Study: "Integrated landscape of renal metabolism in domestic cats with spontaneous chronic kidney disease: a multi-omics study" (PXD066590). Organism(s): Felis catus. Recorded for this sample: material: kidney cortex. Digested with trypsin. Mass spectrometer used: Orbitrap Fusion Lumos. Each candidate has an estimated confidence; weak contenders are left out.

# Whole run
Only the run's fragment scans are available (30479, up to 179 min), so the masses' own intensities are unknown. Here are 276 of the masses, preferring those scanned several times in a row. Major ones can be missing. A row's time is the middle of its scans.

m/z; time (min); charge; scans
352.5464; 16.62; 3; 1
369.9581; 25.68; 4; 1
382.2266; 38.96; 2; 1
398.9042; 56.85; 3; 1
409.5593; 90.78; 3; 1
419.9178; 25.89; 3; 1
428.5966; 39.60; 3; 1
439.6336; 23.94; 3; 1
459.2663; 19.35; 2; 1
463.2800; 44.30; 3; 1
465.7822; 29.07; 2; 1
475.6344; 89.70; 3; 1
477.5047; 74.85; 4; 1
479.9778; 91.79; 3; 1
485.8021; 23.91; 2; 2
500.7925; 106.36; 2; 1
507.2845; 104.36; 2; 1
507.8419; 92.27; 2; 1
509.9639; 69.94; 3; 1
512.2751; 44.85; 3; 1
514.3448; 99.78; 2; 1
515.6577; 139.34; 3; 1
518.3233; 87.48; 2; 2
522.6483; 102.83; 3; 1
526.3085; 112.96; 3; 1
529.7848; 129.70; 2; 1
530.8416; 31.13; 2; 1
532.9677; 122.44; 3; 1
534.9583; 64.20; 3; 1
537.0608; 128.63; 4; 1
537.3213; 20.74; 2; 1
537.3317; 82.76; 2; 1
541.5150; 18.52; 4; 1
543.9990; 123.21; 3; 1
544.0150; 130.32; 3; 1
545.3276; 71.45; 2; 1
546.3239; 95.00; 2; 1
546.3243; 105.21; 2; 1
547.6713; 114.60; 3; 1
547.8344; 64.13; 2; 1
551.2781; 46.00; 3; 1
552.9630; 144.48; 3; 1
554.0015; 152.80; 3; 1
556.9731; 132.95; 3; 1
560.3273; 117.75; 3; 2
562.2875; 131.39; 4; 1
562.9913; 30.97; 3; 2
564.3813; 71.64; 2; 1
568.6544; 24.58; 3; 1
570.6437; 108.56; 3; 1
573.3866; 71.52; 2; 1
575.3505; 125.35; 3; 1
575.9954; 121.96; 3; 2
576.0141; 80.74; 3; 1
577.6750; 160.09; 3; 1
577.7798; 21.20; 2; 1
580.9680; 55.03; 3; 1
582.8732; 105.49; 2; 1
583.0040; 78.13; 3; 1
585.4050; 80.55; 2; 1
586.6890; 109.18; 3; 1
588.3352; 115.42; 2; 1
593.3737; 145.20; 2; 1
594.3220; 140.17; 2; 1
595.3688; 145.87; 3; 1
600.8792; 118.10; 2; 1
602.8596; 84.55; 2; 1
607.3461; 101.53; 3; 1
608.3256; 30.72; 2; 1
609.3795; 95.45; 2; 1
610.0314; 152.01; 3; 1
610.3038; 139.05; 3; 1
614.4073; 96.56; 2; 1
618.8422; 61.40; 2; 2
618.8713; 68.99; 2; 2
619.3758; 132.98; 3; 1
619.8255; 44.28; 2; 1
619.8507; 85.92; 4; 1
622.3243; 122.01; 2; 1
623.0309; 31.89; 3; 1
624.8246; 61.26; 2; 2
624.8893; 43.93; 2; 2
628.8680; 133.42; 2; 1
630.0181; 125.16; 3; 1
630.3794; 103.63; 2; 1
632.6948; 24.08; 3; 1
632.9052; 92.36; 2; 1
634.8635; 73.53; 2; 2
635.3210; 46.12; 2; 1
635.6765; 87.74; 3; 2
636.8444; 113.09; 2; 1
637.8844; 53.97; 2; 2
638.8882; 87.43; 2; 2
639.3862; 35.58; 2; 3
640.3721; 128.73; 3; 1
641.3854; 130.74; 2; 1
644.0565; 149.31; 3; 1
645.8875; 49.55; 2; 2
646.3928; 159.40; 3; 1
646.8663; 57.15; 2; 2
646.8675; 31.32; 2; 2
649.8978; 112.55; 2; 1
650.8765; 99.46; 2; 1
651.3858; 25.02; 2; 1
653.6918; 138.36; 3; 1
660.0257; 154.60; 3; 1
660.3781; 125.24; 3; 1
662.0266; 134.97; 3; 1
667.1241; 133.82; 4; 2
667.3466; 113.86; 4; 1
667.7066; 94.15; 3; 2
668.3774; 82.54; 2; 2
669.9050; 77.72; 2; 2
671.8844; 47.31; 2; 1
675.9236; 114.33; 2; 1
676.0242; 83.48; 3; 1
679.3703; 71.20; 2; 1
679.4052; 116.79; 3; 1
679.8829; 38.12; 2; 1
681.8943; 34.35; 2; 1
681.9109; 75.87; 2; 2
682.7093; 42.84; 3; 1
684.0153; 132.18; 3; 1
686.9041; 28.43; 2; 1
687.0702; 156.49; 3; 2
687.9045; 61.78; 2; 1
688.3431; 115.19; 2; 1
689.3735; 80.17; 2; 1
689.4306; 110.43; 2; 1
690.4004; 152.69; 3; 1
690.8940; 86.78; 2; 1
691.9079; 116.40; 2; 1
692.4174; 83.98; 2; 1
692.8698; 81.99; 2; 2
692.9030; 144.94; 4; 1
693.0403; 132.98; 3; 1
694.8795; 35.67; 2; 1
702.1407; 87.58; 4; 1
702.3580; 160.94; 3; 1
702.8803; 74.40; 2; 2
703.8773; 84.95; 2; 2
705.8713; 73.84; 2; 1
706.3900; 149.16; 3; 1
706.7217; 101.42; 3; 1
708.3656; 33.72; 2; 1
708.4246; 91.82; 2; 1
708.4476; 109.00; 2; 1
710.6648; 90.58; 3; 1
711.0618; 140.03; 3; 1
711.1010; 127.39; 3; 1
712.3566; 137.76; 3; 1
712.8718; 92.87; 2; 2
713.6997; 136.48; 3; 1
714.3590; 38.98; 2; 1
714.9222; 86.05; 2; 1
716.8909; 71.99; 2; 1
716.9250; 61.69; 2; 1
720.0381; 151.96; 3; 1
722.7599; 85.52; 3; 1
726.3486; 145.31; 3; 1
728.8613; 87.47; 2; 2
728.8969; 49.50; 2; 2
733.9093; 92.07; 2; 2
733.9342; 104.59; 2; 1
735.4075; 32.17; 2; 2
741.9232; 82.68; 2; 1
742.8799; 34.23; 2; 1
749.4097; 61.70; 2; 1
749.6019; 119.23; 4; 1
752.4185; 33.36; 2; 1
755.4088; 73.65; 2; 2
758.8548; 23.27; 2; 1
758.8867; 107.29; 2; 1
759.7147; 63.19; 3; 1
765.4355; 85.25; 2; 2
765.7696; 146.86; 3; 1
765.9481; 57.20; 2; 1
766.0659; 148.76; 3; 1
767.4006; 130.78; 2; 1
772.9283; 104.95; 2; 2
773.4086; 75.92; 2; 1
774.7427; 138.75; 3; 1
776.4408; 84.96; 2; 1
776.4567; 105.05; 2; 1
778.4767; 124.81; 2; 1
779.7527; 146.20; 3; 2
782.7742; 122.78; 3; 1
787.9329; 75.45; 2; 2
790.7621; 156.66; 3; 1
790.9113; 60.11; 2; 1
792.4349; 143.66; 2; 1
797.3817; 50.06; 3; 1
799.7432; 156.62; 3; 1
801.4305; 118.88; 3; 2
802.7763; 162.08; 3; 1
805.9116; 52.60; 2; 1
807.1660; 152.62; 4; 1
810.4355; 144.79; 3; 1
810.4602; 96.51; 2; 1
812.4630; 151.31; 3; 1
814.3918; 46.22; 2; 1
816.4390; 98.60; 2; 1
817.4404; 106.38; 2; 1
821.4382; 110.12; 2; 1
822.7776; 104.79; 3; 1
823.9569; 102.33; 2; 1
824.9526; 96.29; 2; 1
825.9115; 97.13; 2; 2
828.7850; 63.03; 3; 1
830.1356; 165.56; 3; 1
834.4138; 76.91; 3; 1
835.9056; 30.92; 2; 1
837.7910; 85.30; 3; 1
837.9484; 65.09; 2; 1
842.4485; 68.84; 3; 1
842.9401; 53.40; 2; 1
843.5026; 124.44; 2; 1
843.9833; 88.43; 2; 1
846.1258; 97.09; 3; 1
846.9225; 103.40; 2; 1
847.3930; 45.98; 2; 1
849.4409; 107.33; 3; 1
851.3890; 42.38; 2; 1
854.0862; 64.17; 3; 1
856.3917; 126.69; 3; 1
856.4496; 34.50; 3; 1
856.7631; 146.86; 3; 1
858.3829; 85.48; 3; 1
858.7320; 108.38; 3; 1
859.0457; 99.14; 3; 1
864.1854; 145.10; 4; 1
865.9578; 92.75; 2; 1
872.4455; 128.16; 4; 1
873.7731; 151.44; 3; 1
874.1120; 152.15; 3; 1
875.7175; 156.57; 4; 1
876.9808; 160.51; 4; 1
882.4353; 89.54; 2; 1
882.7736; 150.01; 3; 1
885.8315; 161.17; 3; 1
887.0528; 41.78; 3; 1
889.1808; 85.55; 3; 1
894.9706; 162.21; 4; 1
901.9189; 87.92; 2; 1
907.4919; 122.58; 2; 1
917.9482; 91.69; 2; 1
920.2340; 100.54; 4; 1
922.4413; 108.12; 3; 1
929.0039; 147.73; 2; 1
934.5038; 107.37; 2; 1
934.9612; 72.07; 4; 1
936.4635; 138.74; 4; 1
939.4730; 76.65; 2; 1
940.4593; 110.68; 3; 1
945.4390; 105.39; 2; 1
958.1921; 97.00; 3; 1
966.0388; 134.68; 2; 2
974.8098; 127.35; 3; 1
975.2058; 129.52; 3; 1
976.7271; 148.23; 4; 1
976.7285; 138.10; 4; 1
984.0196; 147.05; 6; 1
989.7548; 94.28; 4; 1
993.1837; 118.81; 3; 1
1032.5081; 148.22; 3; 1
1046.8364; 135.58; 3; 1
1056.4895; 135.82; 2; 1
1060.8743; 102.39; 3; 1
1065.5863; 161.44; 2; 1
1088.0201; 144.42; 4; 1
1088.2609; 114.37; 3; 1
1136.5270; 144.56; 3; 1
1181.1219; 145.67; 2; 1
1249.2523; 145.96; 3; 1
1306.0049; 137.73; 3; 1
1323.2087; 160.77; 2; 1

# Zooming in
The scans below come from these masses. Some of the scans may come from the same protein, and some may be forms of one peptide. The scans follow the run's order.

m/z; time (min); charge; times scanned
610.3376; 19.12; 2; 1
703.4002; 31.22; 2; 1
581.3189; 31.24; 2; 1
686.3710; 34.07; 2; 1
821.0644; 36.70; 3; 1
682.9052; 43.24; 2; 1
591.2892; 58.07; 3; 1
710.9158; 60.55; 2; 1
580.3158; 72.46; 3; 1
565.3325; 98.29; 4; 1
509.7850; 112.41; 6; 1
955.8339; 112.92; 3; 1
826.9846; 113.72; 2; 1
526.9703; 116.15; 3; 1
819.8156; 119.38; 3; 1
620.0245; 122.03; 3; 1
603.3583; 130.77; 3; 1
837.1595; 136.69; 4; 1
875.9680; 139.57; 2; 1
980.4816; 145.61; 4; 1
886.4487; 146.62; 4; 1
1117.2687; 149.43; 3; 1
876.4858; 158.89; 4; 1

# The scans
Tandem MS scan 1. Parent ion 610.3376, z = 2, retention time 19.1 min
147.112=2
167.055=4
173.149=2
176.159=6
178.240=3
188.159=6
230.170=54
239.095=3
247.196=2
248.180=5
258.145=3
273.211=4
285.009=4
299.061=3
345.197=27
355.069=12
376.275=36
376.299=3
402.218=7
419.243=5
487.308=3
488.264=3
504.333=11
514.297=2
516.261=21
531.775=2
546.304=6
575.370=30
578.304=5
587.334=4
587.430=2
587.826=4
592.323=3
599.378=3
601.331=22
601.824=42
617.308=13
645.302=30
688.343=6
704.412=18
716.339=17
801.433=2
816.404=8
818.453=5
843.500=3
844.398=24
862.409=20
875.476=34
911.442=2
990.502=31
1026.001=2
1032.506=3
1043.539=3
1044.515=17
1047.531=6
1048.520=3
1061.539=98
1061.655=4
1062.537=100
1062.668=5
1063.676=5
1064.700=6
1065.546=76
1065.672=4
Assignments: 376.28 [y1], 504.33 [y3], 575.37 [y4], 818.45 [y6], 875.48 [y7], 345.20 [b1], 402.22 [b2], 645.30 [b4], 716.34 [b5], 844.40 [b7], 487.31 [y3-NH3], 801.43 [y6-NH3], 617.31 [a4], 688.34 [a5], 816.40 [a7], 601.33 [precursor-H2O^2+], 601.82 [precursor-NH3^2+], 230.17 [cleaved tag]
Match: [TMT6plex]-DGQDAAGK[TMT6plex]
Match confidence: 60%
Competing matches: none of these, 40%

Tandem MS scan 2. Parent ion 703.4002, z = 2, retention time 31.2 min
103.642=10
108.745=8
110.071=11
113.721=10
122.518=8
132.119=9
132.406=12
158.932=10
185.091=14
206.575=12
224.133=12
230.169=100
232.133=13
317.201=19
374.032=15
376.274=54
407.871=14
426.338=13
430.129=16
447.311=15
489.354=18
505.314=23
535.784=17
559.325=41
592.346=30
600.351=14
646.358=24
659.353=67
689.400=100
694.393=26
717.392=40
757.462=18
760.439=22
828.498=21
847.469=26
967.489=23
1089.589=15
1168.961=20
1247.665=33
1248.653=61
Assignments: 376.27 [y1], 505.31 [y2], 592.35 [y3], 689.40 [y4], 760.44 [y5], 847.47 [y6], 1089.59 [y8], 317.20 [b1], 559.33 [b3], 646.36 [b4], 717.39 [b5], 694.39 [precursor-H2O^2+], 185.09 [internal-PS], 230.17 [cleaved tag]
Match: [TMT6plex]-SLESAPSEK[TMT6plex]
Match confidence: 99%

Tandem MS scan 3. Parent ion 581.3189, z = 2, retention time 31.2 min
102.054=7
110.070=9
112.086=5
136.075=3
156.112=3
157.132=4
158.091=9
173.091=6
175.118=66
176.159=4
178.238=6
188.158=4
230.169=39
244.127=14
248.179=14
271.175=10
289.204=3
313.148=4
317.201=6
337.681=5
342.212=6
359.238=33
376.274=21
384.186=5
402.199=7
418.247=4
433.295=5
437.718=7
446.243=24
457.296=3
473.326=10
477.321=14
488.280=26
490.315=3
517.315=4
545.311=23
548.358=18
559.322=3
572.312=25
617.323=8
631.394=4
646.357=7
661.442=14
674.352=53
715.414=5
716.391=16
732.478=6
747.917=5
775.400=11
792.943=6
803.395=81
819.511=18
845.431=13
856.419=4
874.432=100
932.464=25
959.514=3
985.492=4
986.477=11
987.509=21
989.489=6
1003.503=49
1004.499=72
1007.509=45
Assignments: 175.12 [y1], 359.24 [y3], 488.28 [y4], 617.32 [y5], 716.39 [y6], 845.43 [y7], 317.20 [b1], 446.24 [b2], 545.31 [b3], 674.35 [b4], 803.40 [b5], 874.43 [b6], 987.51 [b7], 158.09 [y1-NH3], 271.18 [y2-NH3], 342.21 [y3-NH3], 856.42 [b6-H2O], 289.20 [a1], 418.25 [a2], 517.32 [a3], 646.36 [a4], 775.40 [a5], 959.51 [a7], 572.31 [precursor-H2O^2+], 102.05 [immonium E], 112.09 [immonium R-NH3], 230.17 [cleaved tag]
Match: [TMT6plex]-SEVEEAIR
Match confidence: 99%

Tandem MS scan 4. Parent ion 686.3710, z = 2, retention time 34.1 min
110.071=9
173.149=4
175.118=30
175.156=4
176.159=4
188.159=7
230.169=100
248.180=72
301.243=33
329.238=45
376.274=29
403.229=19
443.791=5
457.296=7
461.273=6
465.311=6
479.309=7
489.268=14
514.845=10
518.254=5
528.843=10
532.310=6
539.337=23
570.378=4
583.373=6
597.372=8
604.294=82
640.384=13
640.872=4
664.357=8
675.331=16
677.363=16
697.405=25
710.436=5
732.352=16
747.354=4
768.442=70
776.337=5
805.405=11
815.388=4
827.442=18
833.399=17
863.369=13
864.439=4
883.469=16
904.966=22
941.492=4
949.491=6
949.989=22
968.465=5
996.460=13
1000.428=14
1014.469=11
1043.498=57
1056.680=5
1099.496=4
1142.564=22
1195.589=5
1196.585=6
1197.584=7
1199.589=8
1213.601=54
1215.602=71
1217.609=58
Assignments: 376.27 [y1], 539.34 [y2], 640.38 [y3], 697.41 [y4], 768.44 [y5], 883.47 [y6], 1043.50 [y7], 329.24 [b1], 489.27 [b2], 604.29 [b3], 675.33 [b4], 732.35 [b5], 833.40 [b6], 996.46 [b7], 815.39 [b6-H2O], 301.24 [a1], 461.27 [a2], 805.41 [a6], 968.47 [a7], 677.36 [precursor-H2O^2+], 230.17 [cleaved tag]
Match: [TMT6plex]-VC[Carbamidomethyl]DAGTYK[TMT6plex]
Match confidence: 99%

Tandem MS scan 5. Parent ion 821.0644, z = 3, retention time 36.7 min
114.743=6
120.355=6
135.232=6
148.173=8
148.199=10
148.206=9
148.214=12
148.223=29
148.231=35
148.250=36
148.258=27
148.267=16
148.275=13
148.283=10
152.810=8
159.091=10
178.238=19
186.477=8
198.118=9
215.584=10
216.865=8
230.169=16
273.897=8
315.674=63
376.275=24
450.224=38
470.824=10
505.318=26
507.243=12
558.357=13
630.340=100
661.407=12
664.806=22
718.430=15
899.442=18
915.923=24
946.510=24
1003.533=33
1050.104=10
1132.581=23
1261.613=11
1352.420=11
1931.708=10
Assignments: 376.28 [y1], 505.32 [y2], 661.41 [y4], 718.43 [y5], 946.51 [y9], 1003.53 [y10], 1132.58 [y11], 1261.61 [y12], 915.92 [y17^2+], 630.34 [b3], 315.67 [b3^2+], 899.44 [b6], 450.22 [b6^2+], 507.24 [b7^2+], 664.81 [b9^2+], 159.09 [immonium W], 230.17 [cleaved tag]
Match: [TMT6plex]-REDPGDNWEEGGGGGGGVEK[TMT6plex] as its M+1 isotope
Match confidence: 99%

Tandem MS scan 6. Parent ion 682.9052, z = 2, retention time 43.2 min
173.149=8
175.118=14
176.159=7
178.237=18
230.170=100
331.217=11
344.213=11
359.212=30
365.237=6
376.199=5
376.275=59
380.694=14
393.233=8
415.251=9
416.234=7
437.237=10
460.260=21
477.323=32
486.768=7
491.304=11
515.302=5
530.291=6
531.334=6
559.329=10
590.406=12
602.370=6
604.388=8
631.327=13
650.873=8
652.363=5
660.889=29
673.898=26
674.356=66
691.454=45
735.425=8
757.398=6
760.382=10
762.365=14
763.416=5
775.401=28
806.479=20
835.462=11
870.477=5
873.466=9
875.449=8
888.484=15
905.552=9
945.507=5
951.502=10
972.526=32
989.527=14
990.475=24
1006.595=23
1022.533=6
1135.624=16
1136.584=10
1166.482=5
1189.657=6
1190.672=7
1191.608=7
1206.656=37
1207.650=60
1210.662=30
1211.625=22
Assignments: 376.28 [y1], 477.32 [y2], 590.41 [y3], 691.45 [y4], 806.48 [y5], 905.55 [y6], 1006.60 [y7], 359.21 [b1], 460.26 [b2], 559.33 [b3], 674.36 [b4], 775.40 [b5], 888.48 [b6], 989.53 [b7], 757.40 [b5-H2O], 870.48 [b6-H2O], 331.22 [a1], 531.33 [a3], 673.90 [precursor-H2O^2+], 230.17 [cleaved tag]
Match: [TMT6plex]-ETVDTITK[TMT6plex]
Match confidence: 99%
Further peaks fit a co-eluting peptide: [TMT6plex]-NASEMIDK[TMT6plex]/2 at m/z 683.38, with 415.25 [b2], 491.30 [y2], 604.39 [y3], 631.33 [b4], 735.43 [y4], 762.37 [b5], 875.45 [b6], 951.50 [y6], 990.48 [b7], 1022.53 [y7]

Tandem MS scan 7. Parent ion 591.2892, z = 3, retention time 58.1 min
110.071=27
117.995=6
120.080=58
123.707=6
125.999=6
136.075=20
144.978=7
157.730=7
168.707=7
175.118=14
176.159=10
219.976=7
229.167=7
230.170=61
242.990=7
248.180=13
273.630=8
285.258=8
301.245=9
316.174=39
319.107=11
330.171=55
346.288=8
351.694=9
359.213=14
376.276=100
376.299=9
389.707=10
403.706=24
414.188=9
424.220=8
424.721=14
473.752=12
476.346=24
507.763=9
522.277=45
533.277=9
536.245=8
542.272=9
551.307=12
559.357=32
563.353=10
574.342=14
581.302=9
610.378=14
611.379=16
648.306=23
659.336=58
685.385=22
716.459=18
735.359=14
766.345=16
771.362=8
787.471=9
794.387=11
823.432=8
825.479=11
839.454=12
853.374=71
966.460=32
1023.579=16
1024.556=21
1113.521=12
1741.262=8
Assignments: 175.12 [y1], 536.25 [y4], 766.35 [y6], 853.37 [y7], 966.46 [y8], 1113.52 [y9], 359.21 [b1], 522.28 [b2], 659.34 [b3], 330.17 [b3^2+], 403.71 [b4^2+], 110.07 [immonium H], 120.08 [immonium F], 136.08 [immonium Y], 230.17 [cleaved tag]
Match: [TMT6plex]-EYHFISTEEMTR
Match confidence: 99%

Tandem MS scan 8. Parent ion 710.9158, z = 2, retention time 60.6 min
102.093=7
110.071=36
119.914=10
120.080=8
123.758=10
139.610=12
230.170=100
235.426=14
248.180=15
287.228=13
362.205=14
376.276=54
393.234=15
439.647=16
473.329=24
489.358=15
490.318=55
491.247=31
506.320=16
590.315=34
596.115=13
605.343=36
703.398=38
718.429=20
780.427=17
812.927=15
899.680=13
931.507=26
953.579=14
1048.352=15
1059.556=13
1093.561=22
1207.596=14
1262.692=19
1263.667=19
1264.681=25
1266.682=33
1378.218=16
Assignments: 376.28 [y1], 490.32 [y2], 605.34 [y3], 718.43 [y4], 491.25 [b2], 590.32 [b3], 703.40 [b4], 931.51 [b6], 362.21 [a1], 230.17 [cleaved tag]
Match: [TMT6plex]-C[Carbamidomethyl]TVILN[Deamidated]NK[TMT6plex]
Match confidence: 99%

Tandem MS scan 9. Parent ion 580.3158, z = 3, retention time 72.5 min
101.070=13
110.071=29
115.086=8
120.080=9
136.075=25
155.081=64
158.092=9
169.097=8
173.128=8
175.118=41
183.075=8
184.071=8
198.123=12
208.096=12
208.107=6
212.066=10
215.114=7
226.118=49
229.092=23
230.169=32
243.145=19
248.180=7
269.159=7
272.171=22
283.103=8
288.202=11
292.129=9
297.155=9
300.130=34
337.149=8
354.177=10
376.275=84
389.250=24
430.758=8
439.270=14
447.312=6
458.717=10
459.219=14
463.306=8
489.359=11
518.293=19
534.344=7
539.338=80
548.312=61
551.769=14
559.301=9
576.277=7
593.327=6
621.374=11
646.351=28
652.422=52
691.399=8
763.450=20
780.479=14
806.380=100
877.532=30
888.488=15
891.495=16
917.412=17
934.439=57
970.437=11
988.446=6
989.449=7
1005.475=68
Assignments: 376.28 [y1], 539.34 [y2], 652.42 [y3], 780.48 [y4], 877.53 [y5], 439.27 [y5^2+], 229.09 [b2], 300.13 [b3], 576.28 [b5], 763.45 [y4-NH3], 430.76 [y5-NH3^2+], 212.07 [b2-NH3], 283.10 [b3-NH3], 101.07 [immonium Q], 136.08 [immonium Y], 230.17 [cleaved tag]
Match: NNAYLAQSPQLYK[TMT6plex]
Match confidence: 99%

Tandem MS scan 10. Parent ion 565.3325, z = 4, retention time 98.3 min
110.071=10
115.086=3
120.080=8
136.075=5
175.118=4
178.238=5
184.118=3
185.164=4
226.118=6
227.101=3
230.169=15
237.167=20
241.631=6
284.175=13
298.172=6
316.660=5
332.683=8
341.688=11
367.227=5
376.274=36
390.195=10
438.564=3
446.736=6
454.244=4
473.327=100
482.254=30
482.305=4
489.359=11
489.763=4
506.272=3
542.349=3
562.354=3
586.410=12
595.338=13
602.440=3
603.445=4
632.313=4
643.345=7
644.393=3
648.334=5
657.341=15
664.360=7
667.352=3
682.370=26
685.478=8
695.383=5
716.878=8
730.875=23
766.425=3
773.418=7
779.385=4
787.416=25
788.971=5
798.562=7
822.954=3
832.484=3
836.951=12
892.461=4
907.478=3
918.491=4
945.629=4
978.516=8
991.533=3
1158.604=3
Assignments: 376.27 [y1], 473.33 [y2], 237.17 [y2^2+], 586.41 [y3], 685.48 [y4], 798.56 [y5], 945.63 [y6], 788.97 [y12^2+], 832.48 [y13^2+], 367.23 [b1], 184.12 [b1^2+], 482.25 [b2], 241.63 [b2^2+], 595.34 [b3], 298.17 [b3^2+], 682.37 [b4], 341.69 [b4^2+], 907.48 [b6], 454.24 [b6^2+], 978.52 [b7], 489.76 [b7^2+], 657.34 [b10^2+], 438.56 [b10^3+], 730.88 [b11^2+], 787.42 [b12^2+], 836.95 [b13^2+], 664.36 [b4-H2O], 332.68 [b4-H2O^2+], 1158.60 [b9-H2O], 648.33 [b10-H2O^2+], 226.12 [internal-PQ], 632.31 [internal-PQAPTH], 695.38 [internal-PTHFLV], 110.07 [immonium H], 120.08 [immonium F], 230.17 [cleaved tag]
Match: [TMT6plex]-HDISPQAPTHFLVIPK[TMT6plex]
Match confidence: 99%

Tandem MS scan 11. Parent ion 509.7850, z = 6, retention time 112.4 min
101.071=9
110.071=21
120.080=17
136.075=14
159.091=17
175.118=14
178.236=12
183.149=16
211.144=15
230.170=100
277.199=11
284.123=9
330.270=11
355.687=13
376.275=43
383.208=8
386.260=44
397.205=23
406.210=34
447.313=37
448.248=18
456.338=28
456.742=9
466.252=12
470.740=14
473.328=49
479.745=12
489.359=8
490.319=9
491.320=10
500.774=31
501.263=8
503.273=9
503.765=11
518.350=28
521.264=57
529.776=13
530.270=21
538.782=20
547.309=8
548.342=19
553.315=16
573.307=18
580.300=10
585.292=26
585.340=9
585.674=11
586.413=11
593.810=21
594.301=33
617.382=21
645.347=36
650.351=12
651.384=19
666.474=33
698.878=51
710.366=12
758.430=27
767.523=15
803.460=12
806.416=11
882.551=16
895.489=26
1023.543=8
Assignments: 175.12 [y1], 645.35 [y5], 758.43 [y6], 895.49 [y7], 448.25 [y7^2+], 1023.54 [y8], 593.81 [y9^2+], 650.35 [y10^2+], 698.88 [y11^2+], 466.25 [y11^3+], 585.34 [y12^3+], 573.31 [b3], 710.37 [b4], 355.69 [b4^2+], 406.21 [b5^2+], 479.75 [b6^2+], 530.27 [b7^2+], 594.30 [b8^2+], 553.32 [b10^3+], 503.77 [y8-NH3^2+], 397.21 [b5-H2O^2+], 470.74 [b6-H2O^2+], 521.26 [b7-H2O^2+], 585.29 [b8-H2O^2+], 183.15 [internal-PL-CO], 211.14 [internal-PL], 101.07 [immonium Q], 110.07 [immonium H], 120.08 [immonium F], 136.08 [immonium Y], 230.17 [cleaved tag], 585.67 [y12^3+ iso1]
Match: [TMT6plex]-DVEHTFTQIK[TMT6plex]PLYQHLHAYVR
Match confidence: 99%

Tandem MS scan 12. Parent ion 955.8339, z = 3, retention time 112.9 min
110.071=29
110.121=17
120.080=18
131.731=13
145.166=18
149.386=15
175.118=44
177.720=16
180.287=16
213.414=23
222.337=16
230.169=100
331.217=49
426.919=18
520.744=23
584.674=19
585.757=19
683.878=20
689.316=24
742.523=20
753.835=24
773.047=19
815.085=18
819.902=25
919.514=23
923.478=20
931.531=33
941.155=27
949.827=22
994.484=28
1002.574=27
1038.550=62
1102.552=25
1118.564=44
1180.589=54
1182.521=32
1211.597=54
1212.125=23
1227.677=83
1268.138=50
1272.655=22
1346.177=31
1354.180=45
Assignments: 175.12 [y1], 931.53 [y9], 1002.57 [y10], 1227.68 [y12], 1038.55 [y20^2+], 1118.56 [y21^2+], 1211.60 [y23^2+], 1268.14 [y24^2+], 331.22 [b1], 994.48 [b7], 819.90 [b13^2+], 1102.55 [b19^2+], 1180.59 [b21^2+], 1272.66 [b23^2+], 1346.18 [b24^2+], 683.88 [y13-NH3^2+], 949.83 [precursor-H2O^3+], 120.08 [immonium F], 230.17 [cleaved tag]
Match: [TMT6plex]-TLGEC[Carbamidomethyl]GFTSQTARPQAPATVGLAFR
Match confidence: 99%

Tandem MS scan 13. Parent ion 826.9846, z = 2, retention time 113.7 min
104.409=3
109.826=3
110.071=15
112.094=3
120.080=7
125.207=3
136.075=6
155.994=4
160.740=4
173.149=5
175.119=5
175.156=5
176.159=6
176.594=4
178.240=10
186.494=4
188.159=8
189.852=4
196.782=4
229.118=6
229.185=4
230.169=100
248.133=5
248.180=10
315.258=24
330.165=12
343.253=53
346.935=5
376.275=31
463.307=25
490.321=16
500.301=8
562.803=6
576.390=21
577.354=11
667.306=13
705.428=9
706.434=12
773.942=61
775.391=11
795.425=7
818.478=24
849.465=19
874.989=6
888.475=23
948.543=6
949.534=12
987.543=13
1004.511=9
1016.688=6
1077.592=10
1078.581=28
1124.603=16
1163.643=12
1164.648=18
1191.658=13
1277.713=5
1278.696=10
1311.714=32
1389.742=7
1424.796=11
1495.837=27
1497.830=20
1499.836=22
Assignments: 376.28 [y1], 463.31 [y2], 576.39 [y3], 705.43 [y4], 1163.64 [y9], 343.25 [b1], 490.32 [b2], 577.35 [b3], 849.47 [b6], 315.26 [a1], 330.17 [internal-EIS], 120.08 [immonium F], 230.17 [cleaved tag]
Match: [TMT6plex]-IFSGTNVEISK[TMT6plex]
Match confidence: 99%

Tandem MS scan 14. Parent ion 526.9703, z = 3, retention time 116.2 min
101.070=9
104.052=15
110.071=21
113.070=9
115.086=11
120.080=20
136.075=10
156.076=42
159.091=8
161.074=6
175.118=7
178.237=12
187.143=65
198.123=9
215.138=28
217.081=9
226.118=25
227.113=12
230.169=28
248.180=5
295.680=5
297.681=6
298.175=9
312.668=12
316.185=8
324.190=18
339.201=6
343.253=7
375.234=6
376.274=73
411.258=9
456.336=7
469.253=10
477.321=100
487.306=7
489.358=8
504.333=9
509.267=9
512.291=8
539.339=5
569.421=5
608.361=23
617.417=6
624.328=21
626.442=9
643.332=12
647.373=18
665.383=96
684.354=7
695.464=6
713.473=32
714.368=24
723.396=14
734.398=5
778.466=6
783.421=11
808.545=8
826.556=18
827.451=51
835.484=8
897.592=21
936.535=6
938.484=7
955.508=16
Assignments: 376.27 [y1], 477.32 [y2], 608.36 [y3], 665.38 [y4], 778.47 [y5], 835.48 [y6], 936.54 [y7], 215.14 [b2], 316.19 [b3], 295.68 [y3-H2O^2+], 647.37 [y4-H2O], 324.19 [y4-H2O^2+], 298.18 [b3-H2O], 411.26 [b4-H2O], 783.42 [b8-H2O], 187.14 [a2], 217.08 [internal-DT], 104.05 [immonium M], 230.17 [cleaved tag]
Match: TLTIVDTGIGMTK[TMT6plex]
Match confidence: 50%
Competing matches: TLTLVDTGIGMTK[TMT6plex], 50%
The sequence fits with Ile and with Leu.

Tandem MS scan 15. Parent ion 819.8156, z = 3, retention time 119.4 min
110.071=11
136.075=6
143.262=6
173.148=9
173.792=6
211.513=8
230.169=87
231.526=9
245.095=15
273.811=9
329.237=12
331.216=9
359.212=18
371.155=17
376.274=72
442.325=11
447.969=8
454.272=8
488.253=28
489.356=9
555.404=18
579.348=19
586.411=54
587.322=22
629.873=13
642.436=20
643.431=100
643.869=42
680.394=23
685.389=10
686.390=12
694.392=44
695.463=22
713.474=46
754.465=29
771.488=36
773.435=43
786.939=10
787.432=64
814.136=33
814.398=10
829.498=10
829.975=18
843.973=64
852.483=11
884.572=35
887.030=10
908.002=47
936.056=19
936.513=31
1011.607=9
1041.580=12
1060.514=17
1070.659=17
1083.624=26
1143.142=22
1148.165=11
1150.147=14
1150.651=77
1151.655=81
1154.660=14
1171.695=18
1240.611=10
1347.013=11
Assignments: 376.27 [y1], 489.36 [y2], 586.41 [y3], 643.43 [y4], 771.49 [y5], 884.57 [y6], 1070.66 [y7], 1171.70 [y8], 829.50 [y10^2+], 936.06 [y12^2+], 359.21 [b1], 488.25 [b2], 587.32 [b3], 686.39 [b4], 579.35 [b6^2+], 643.87 [b7^2+], 694.39 [b8^2+], 787.43 [b9^2+], 843.97 [b10^2+], 908.00 [b11^2+], 936.51 [b12^2+], 1041.58 [b14^2+], 754.47 [y5-NH3], 685.39 [b8-H2O^2+], 331.22 [a1], 814.14 [precursor-NH3^3+], 230.17 [cleaved tag]
Match: [TMT6plex]-EEVVNK[TMT6plex]ETWLQGPLK[TMT6plex]
Match confidence: 99%

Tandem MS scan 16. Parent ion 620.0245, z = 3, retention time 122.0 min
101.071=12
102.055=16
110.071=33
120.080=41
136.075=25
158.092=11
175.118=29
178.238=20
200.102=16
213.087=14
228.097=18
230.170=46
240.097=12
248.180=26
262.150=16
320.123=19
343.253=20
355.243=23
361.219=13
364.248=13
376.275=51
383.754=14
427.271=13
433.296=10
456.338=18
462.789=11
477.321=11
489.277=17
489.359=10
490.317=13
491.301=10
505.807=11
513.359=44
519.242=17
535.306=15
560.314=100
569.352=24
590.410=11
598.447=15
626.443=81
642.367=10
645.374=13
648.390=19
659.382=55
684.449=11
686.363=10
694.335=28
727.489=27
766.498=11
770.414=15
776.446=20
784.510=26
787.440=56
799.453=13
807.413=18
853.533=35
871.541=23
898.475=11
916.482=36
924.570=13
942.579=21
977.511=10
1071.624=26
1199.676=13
Assignments: 175.12 [y1], 262.15 [y2], 361.22 [y3], 489.28 [y4], 560.31 [y5], 659.38 [y6], 787.44 [y7], 916.48 [y8], 343.25 [b1], 456.34 [b2], 513.36 [b3], 626.44 [b4], 727.49 [b5], 784.51 [b6], 871.54 [b7], 942.58 [b8], 1071.62 [b9], 1199.68 [b10], 158.09 [y1-NH3], 770.41 [y7-NH3], 898.48 [y8-H2O], 766.50 [b6-H2O], 853.53 [b7-H2O], 924.57 [b8-H2O], 598.45 [a4], 200.10 [internal-AQ], 101.07 [immonium Q], 102.06 [immonium E], 230.17 [cleaved tag]
Match: [TMT6plex]-LLGLTGSAEQVAQVSR
Match confidence: 99%

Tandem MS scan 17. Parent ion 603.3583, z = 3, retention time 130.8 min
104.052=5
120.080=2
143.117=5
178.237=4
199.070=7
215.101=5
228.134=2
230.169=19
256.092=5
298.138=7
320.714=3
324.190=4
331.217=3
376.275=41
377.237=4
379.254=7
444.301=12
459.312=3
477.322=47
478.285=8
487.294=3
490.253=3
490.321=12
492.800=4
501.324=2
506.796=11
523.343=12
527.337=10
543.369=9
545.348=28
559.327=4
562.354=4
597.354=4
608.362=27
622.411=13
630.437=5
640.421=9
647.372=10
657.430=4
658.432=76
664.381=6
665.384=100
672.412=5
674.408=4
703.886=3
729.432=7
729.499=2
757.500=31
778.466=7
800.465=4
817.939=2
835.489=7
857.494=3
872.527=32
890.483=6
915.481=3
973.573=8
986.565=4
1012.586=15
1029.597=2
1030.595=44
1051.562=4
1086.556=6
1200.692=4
Assignments: 376.28 [y1], 477.32 [y2], 608.36 [y3], 665.38 [y4], 778.47 [y5], 835.49 [y6], 1051.56 [y8], 331.22 [b1], 444.30 [b2], 545.35 [b3], 658.43 [b4], 757.50 [b5], 872.53 [b6], 973.57 [b7], 1030.60 [b8], 1200.69 [b10], 459.31 [y2-H2O], 647.37 [y4-H2O], 324.19 [y4-H2O^2+], 527.34 [b3-H2O], 640.42 [b4-H2O], 1012.59 [b8-H2O], 630.44 [a4], 597.35 [precursor-H2O^3+], 215.10 [internal-VD], 228.13 [internal-GIG], 104.05 [immonium M], 230.17 [cleaved tag]
Match: [TMT6plex]-TLTIVDTGIGMTK[TMT6plex]
Match confidence: 50%
Competing matches: [TMT6plex]-TLTLVDTGIGMTK[TMT6plex], 50%
The sequence fits with Ile and with Leu.

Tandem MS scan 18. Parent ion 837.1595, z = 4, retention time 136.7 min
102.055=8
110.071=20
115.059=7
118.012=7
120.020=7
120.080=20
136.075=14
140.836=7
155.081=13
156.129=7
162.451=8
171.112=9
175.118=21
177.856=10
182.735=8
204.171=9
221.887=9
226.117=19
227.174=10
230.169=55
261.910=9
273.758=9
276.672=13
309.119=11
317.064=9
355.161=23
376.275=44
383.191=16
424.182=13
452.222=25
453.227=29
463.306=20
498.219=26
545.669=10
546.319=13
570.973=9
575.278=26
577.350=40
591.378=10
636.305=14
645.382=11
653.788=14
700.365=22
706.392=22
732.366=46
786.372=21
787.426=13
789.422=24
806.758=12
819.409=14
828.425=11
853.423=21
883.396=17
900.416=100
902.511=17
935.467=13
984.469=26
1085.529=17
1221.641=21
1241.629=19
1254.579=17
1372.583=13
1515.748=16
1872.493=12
Assignments: 376.28 [y1], 463.31 [y2], 577.35 [y3], 706.39 [y4], 853.42 [y5], 732.37 [y11^2+], 575.28 [b3], 786.37 [b5], 900.42 [b6], 1254.58 [b9], 902.51 [y6-CH4SO], 700.37 [y11-CH4SO^2+], 883.40 [b6-NH3], 355.16 [internal-PQE], 383.19 [internal-PGLD], 498.22 [internal-PGLDD], 102.06 [immonium E], 230.17 [cleaved tag]
Match: [TMT6plex]-AC[Carbamidomethyl]NPNNPQEC[Carbamidomethyl]LLLEPGLDDIM[Oxidation]ENSK[TMT6plex]
Match confidence: 90%

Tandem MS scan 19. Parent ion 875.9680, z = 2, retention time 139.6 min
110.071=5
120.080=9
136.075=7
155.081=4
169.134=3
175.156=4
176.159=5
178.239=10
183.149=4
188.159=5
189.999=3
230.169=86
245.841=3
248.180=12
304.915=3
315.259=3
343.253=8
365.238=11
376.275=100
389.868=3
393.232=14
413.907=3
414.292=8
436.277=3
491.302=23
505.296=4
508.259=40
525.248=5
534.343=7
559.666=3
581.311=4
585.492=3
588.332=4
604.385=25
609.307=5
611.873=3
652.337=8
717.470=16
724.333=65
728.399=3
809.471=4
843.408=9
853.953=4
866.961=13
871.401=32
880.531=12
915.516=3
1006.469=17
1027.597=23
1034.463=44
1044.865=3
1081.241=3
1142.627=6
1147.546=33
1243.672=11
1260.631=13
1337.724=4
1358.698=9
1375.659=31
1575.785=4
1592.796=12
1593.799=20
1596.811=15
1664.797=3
Assignments: 376.28 [y1], 491.30 [y2], 604.39 [y3], 717.47 [y4], 880.53 [y5], 1027.60 [y6], 1142.63 [y7], 1243.67 [y8], 1358.70 [y9], 393.23 [b1], 508.26 [b2], 609.31 [b3], 724.33 [b4], 871.40 [b5], 1034.46 [b6], 1147.55 [b7], 1260.63 [b8], 1375.66 [b9], 505.30 [y6-H2O^2+], 365.24 [a1], 581.31 [a3], 843.41 [a5], 1006.47 [a6], 866.96 [precursor-H2O^2+], 120.08 [immonium F], 136.08 [immonium Y], 230.17 [cleaved tag]
Match: [TMT6plex]-YDTDFYILDK[TMT6plex]
Match confidence: 99%

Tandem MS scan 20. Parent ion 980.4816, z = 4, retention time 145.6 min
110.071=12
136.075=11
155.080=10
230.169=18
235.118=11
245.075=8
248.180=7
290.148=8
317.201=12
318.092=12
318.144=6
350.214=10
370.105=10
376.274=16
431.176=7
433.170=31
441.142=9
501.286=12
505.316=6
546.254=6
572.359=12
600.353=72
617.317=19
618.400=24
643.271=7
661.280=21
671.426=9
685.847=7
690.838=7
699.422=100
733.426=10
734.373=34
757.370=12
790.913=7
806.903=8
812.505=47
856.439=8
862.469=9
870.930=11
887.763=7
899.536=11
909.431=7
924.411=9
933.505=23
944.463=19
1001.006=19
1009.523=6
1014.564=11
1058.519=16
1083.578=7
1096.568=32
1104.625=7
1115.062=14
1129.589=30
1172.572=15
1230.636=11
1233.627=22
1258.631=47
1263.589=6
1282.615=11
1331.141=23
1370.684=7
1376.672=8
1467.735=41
Assignments: 376.27 [y1], 505.32 [y2], 618.40 [y3], 733.43 [y4], 862.47 [y5], 933.51 [y6], 1096.57 [y7], 1233.63 [y8], 617.32 [y8^2+], 1370.68 [y9], 685.85 [y9^2+], 1467.74 [y10], 734.37 [y10^2+], 790.91 [y11^2+], 870.93 [y12^2+], 944.46 [y13^2+], 1001.01 [y14^2+], 1058.52 [y15^2+], 1115.06 [y16^2+], 1172.57 [y17^2+], 1282.62 [y19^2+], 1331.14 [y20^2+], 887.76 [y20^3+], 317.20 [b1], 501.29 [b3], 600.35 [b4], 699.42 [b5], 812.51 [b6], 899.54 [b7], 1014.56 [b8], 1129.59 [b9], 1258.63 [b10], 572.36 [a4], 671.43 [a5], 1230.64 [a10], 155.08 [internal-PG], 235.12 [internal-PH], 245.08 [internal-DE], 318.09 [internal-SDD], 318.14 [internal-PGY], 431.18 [internal-ISDD], 433.17 [internal-PGYD], 546.25 [internal-PGYDL], 661.28 [internal-PGYDLD], 110.07 [immonium H], 136.08 [immonium Y], 230.17 [cleaved tag]
Match: [TMT6plex]-SPSVVISDDEPGYDLDLFC[Carbamidomethyl]IPHHYAEDLEK[TMT6plex]
Match confidence: 99%

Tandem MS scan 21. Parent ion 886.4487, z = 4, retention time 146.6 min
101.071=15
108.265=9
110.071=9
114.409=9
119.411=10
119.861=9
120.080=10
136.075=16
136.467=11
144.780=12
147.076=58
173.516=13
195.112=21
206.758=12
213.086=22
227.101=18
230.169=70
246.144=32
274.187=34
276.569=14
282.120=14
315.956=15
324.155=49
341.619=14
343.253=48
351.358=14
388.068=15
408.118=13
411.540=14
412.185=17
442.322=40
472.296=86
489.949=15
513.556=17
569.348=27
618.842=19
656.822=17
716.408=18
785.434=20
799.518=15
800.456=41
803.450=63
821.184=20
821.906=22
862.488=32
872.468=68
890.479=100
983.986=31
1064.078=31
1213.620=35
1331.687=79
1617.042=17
Assignments: 147.08 [y1], 246.14 [y2], 343.25 [b1], 472.30 [b2], 569.35 [b3], 716.41 [b4], 803.45 [b5], 890.48 [b6], 1213.62 [b9], 785.43 [b5-H2O], 872.47 [b6-H2O], 862.49 [a6], 324.16 [internal-PPE], 101.07 [immonium Q], 120.08 [immonium F], 230.17 [cleaved tag]
Match: [TMT6plex]-IEPFSSPPELPDVMK[TMT6plex]PQDSGSSANEQAVQ
Match confidence: 90%

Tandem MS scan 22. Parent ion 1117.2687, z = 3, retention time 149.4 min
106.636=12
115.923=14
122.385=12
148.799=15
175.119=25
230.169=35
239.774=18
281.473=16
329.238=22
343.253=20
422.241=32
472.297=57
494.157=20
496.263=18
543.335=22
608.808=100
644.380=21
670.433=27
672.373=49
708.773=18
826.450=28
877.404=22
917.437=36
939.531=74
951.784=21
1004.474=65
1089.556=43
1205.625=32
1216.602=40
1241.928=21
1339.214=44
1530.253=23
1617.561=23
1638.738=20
Assignments: 175.12 [y1], 1216.60 [y11], 608.81 [y11^2+], 343.25 [b1], 472.30 [b2], 543.34 [b3], 672.37 [b4], 826.45 [b6], 939.53 [b7], 644.38 [a4], 422.24 [internal-PPVQ], 230.17 [cleaved tag]
Match: [TMT6plex]-LEAEPGLPPVQPVFITVDPERDTVAAMAR as its M+2 isotope
Match confidence: 85%
Competing matches: none of these, 15%

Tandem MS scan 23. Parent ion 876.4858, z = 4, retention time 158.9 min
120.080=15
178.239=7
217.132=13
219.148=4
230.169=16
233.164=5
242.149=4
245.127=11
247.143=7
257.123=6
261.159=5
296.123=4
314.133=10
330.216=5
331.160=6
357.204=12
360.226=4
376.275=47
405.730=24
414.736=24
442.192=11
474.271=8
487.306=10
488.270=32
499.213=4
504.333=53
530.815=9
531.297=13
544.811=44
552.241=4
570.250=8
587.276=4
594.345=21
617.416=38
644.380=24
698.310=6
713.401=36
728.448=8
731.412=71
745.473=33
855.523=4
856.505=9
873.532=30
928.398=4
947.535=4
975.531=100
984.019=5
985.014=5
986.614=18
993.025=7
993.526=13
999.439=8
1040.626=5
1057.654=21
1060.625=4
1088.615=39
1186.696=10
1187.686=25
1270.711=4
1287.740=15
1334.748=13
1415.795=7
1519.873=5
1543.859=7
Assignments: 376.28 [y1], 504.33 [y2], 617.42 [y3], 745.47 [y4], 873.53 [y5], 986.61 [y6], 1057.65 [y7], 1186.70 [y8], 1287.74 [y9], 1415.80 [y10], 1543.86 [y12], 993.03 [y16^2+], 531.30 [b3], 644.38 [b4], 731.41 [b5], 975.53 [b7], 1088.62 [b8], 1187.69 [b9], 1334.75 [b10], 487.31 [y2-NH3], 728.45 [y4-NH3], 856.51 [y5-NH3], 1040.63 [y7-NH3], 1270.71 [y9-NH3], 984.02 [y16-H2O^2+], 713.40 [b5-H2O], 947.54 [a7], 1060.63 [a8], 217.13 [internal-PF-CO], 219.15 [internal-VF-CO], 233.16 [internal-FI-CO], 242.15 [internal-LQ], 245.13 [internal-PF], 247.14 [internal-VF], 257.12 [internal-QQ], 261.16 [internal-FI], 296.12 [internal-PTD-H2O], 314.13 [internal-PTD], 360.23 [internal-FIV], 442.19 [internal-PTDQ], 499.21 [internal-PTDQG], 570.25 [internal-PTDQGA], 120.08 [immonium F], 230.17 [cleaved tag], 993.53 [y16^2+ iso1]
Match: [TMT6plex]-TAELSPFIVFIAPTDQGAQTEALQQLQK[TMT6plex]
Match confidence: 99%

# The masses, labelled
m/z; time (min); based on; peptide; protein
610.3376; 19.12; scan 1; [TMT6plex]-DGQDAAGK[TMT6plex] (uncertain); -
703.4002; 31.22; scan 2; [TMT6plex]-SLESAPSEK[TMT6plex]; SLC22A13
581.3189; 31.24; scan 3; [TMT6plex]-SEVEEAIR; ACE2
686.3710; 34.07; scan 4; [TMT6plex]-VC[Carbamidomethyl]DAGTYK[TMT6plex]; PECAM1
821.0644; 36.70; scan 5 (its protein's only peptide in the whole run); [TMT6plex]-REDPGDNWEEGGGGGGGVEK[TMT6plex] as its M+1 isotope; CDV3 (rests on one peptide)
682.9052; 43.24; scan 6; [TMT6plex]-ETVDTITK[TMT6plex]; REEP5
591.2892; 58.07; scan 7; [TMT6plex]-EYHFISTEEMTR; MPP1
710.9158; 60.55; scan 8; [TMT6plex]-C[Carbamidomethyl]TVILN[Deamidated]NK[TMT6plex]; PECAM1
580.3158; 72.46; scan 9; NNAYLAQSPQLYK[TMT6plex]; DARS1
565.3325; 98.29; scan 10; [TMT6plex]-HDISPQAPTHFLVIPK[TMT6plex]; HINT1
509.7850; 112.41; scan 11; [TMT6plex]-DVEHTFTQIK[TMT6plex]PLYQHLHAYVR; ACE2
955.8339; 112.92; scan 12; [TMT6plex]-TLGEC[Carbamidomethyl]GFTSQTARPQAPATVGLAFR; ELOB
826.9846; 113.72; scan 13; [TMT6plex]-IFSGTNVEISK[TMT6plex]; PECAM1
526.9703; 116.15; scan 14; TLTIVDTGIGMTK[TMT6plex] (I or L uncertain); HSP90AA1
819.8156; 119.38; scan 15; [TMT6plex]-EEVVNK[TMT6plex]ETWLQGPLK[TMT6plex]; GSTP1
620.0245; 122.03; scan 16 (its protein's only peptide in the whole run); [TMT6plex]-LLGLTGSAEQVAQVSR; SCO2 (rests on one peptide)
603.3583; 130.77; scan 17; [TMT6plex]-TLTIVDTGIGMTK[TMT6plex] (I or L uncertain); HSP90AA1
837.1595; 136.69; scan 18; [TMT6plex]-AC[Carbamidomethyl]NPNNPQEC[Carbamidomethyl]LLLEPGLDDIM[Oxidation]ENSK[TMT6plex]; ACE2
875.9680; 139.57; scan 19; [TMT6plex]-YDTDFYILDK[TMT6plex]; DARS1
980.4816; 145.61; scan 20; [TMT6plex]-SPSVVISDDEPGYDLDLFC[Carbamidomethyl]IPHHYAEDLEK[TMT6plex]; HPRT1
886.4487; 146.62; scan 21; [TMT6plex]-IEPFSSPPELPDVMK[TMT6plex]PQDSGSSANEQAVQ; ELOB
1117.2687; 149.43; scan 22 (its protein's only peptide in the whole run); [TMT6plex]-LEAEPGLPPVQPVFITVDPERDTVAAMAR as its M+2 isotope; SCO2 (rests on one peptide)
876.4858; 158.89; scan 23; [TMT6plex]-TAELSPFIVFIAPTDQGAQTEALQQLQK[TMT6plex]; MPP1

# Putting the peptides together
- Scans 3, 11 and 18: 3 peptides of Angiotensin-converting enzyme 2 (ACE2, Q56H28). These scans cover residues 132-156, 225-245 and 698-705 of its 805 residues.
- Scans 4, 8 and 13: 3 peptides of Platelet endothelial cell adhesion molecule (PECAM1, A0ABI7ZV61). These scans cover residues 101-116 and 210-220 of its 764 residues.
- Scans 7 and 23: 2 peptides of 55 kDa erythrocyte membrane protein (MPP1, A0ABI7VTB0). These scans cover residues 330-341 and 390-417 of its 466 residues.
- Scans 9 and 19: 2 peptides of Aspartate--tRNA ligase, cytoplasmic (DARS1, A0ABI7YHC1). These scans cover residues 242-254 and 384-393 of its 501 residues.
- Scans 12 and 21: 2 peptides of Elongin B (ELOB, A0ABI7WK18). These scans cover residues 83-107 and 117-145 of its 145 residues.
- Scans 16 and 22: 2 peptides of Thioredoxin domain-containing protein (SCO2, A0ABI7Z6C7). These scans cover residues 151-179 and 188-203 of its 266 residues.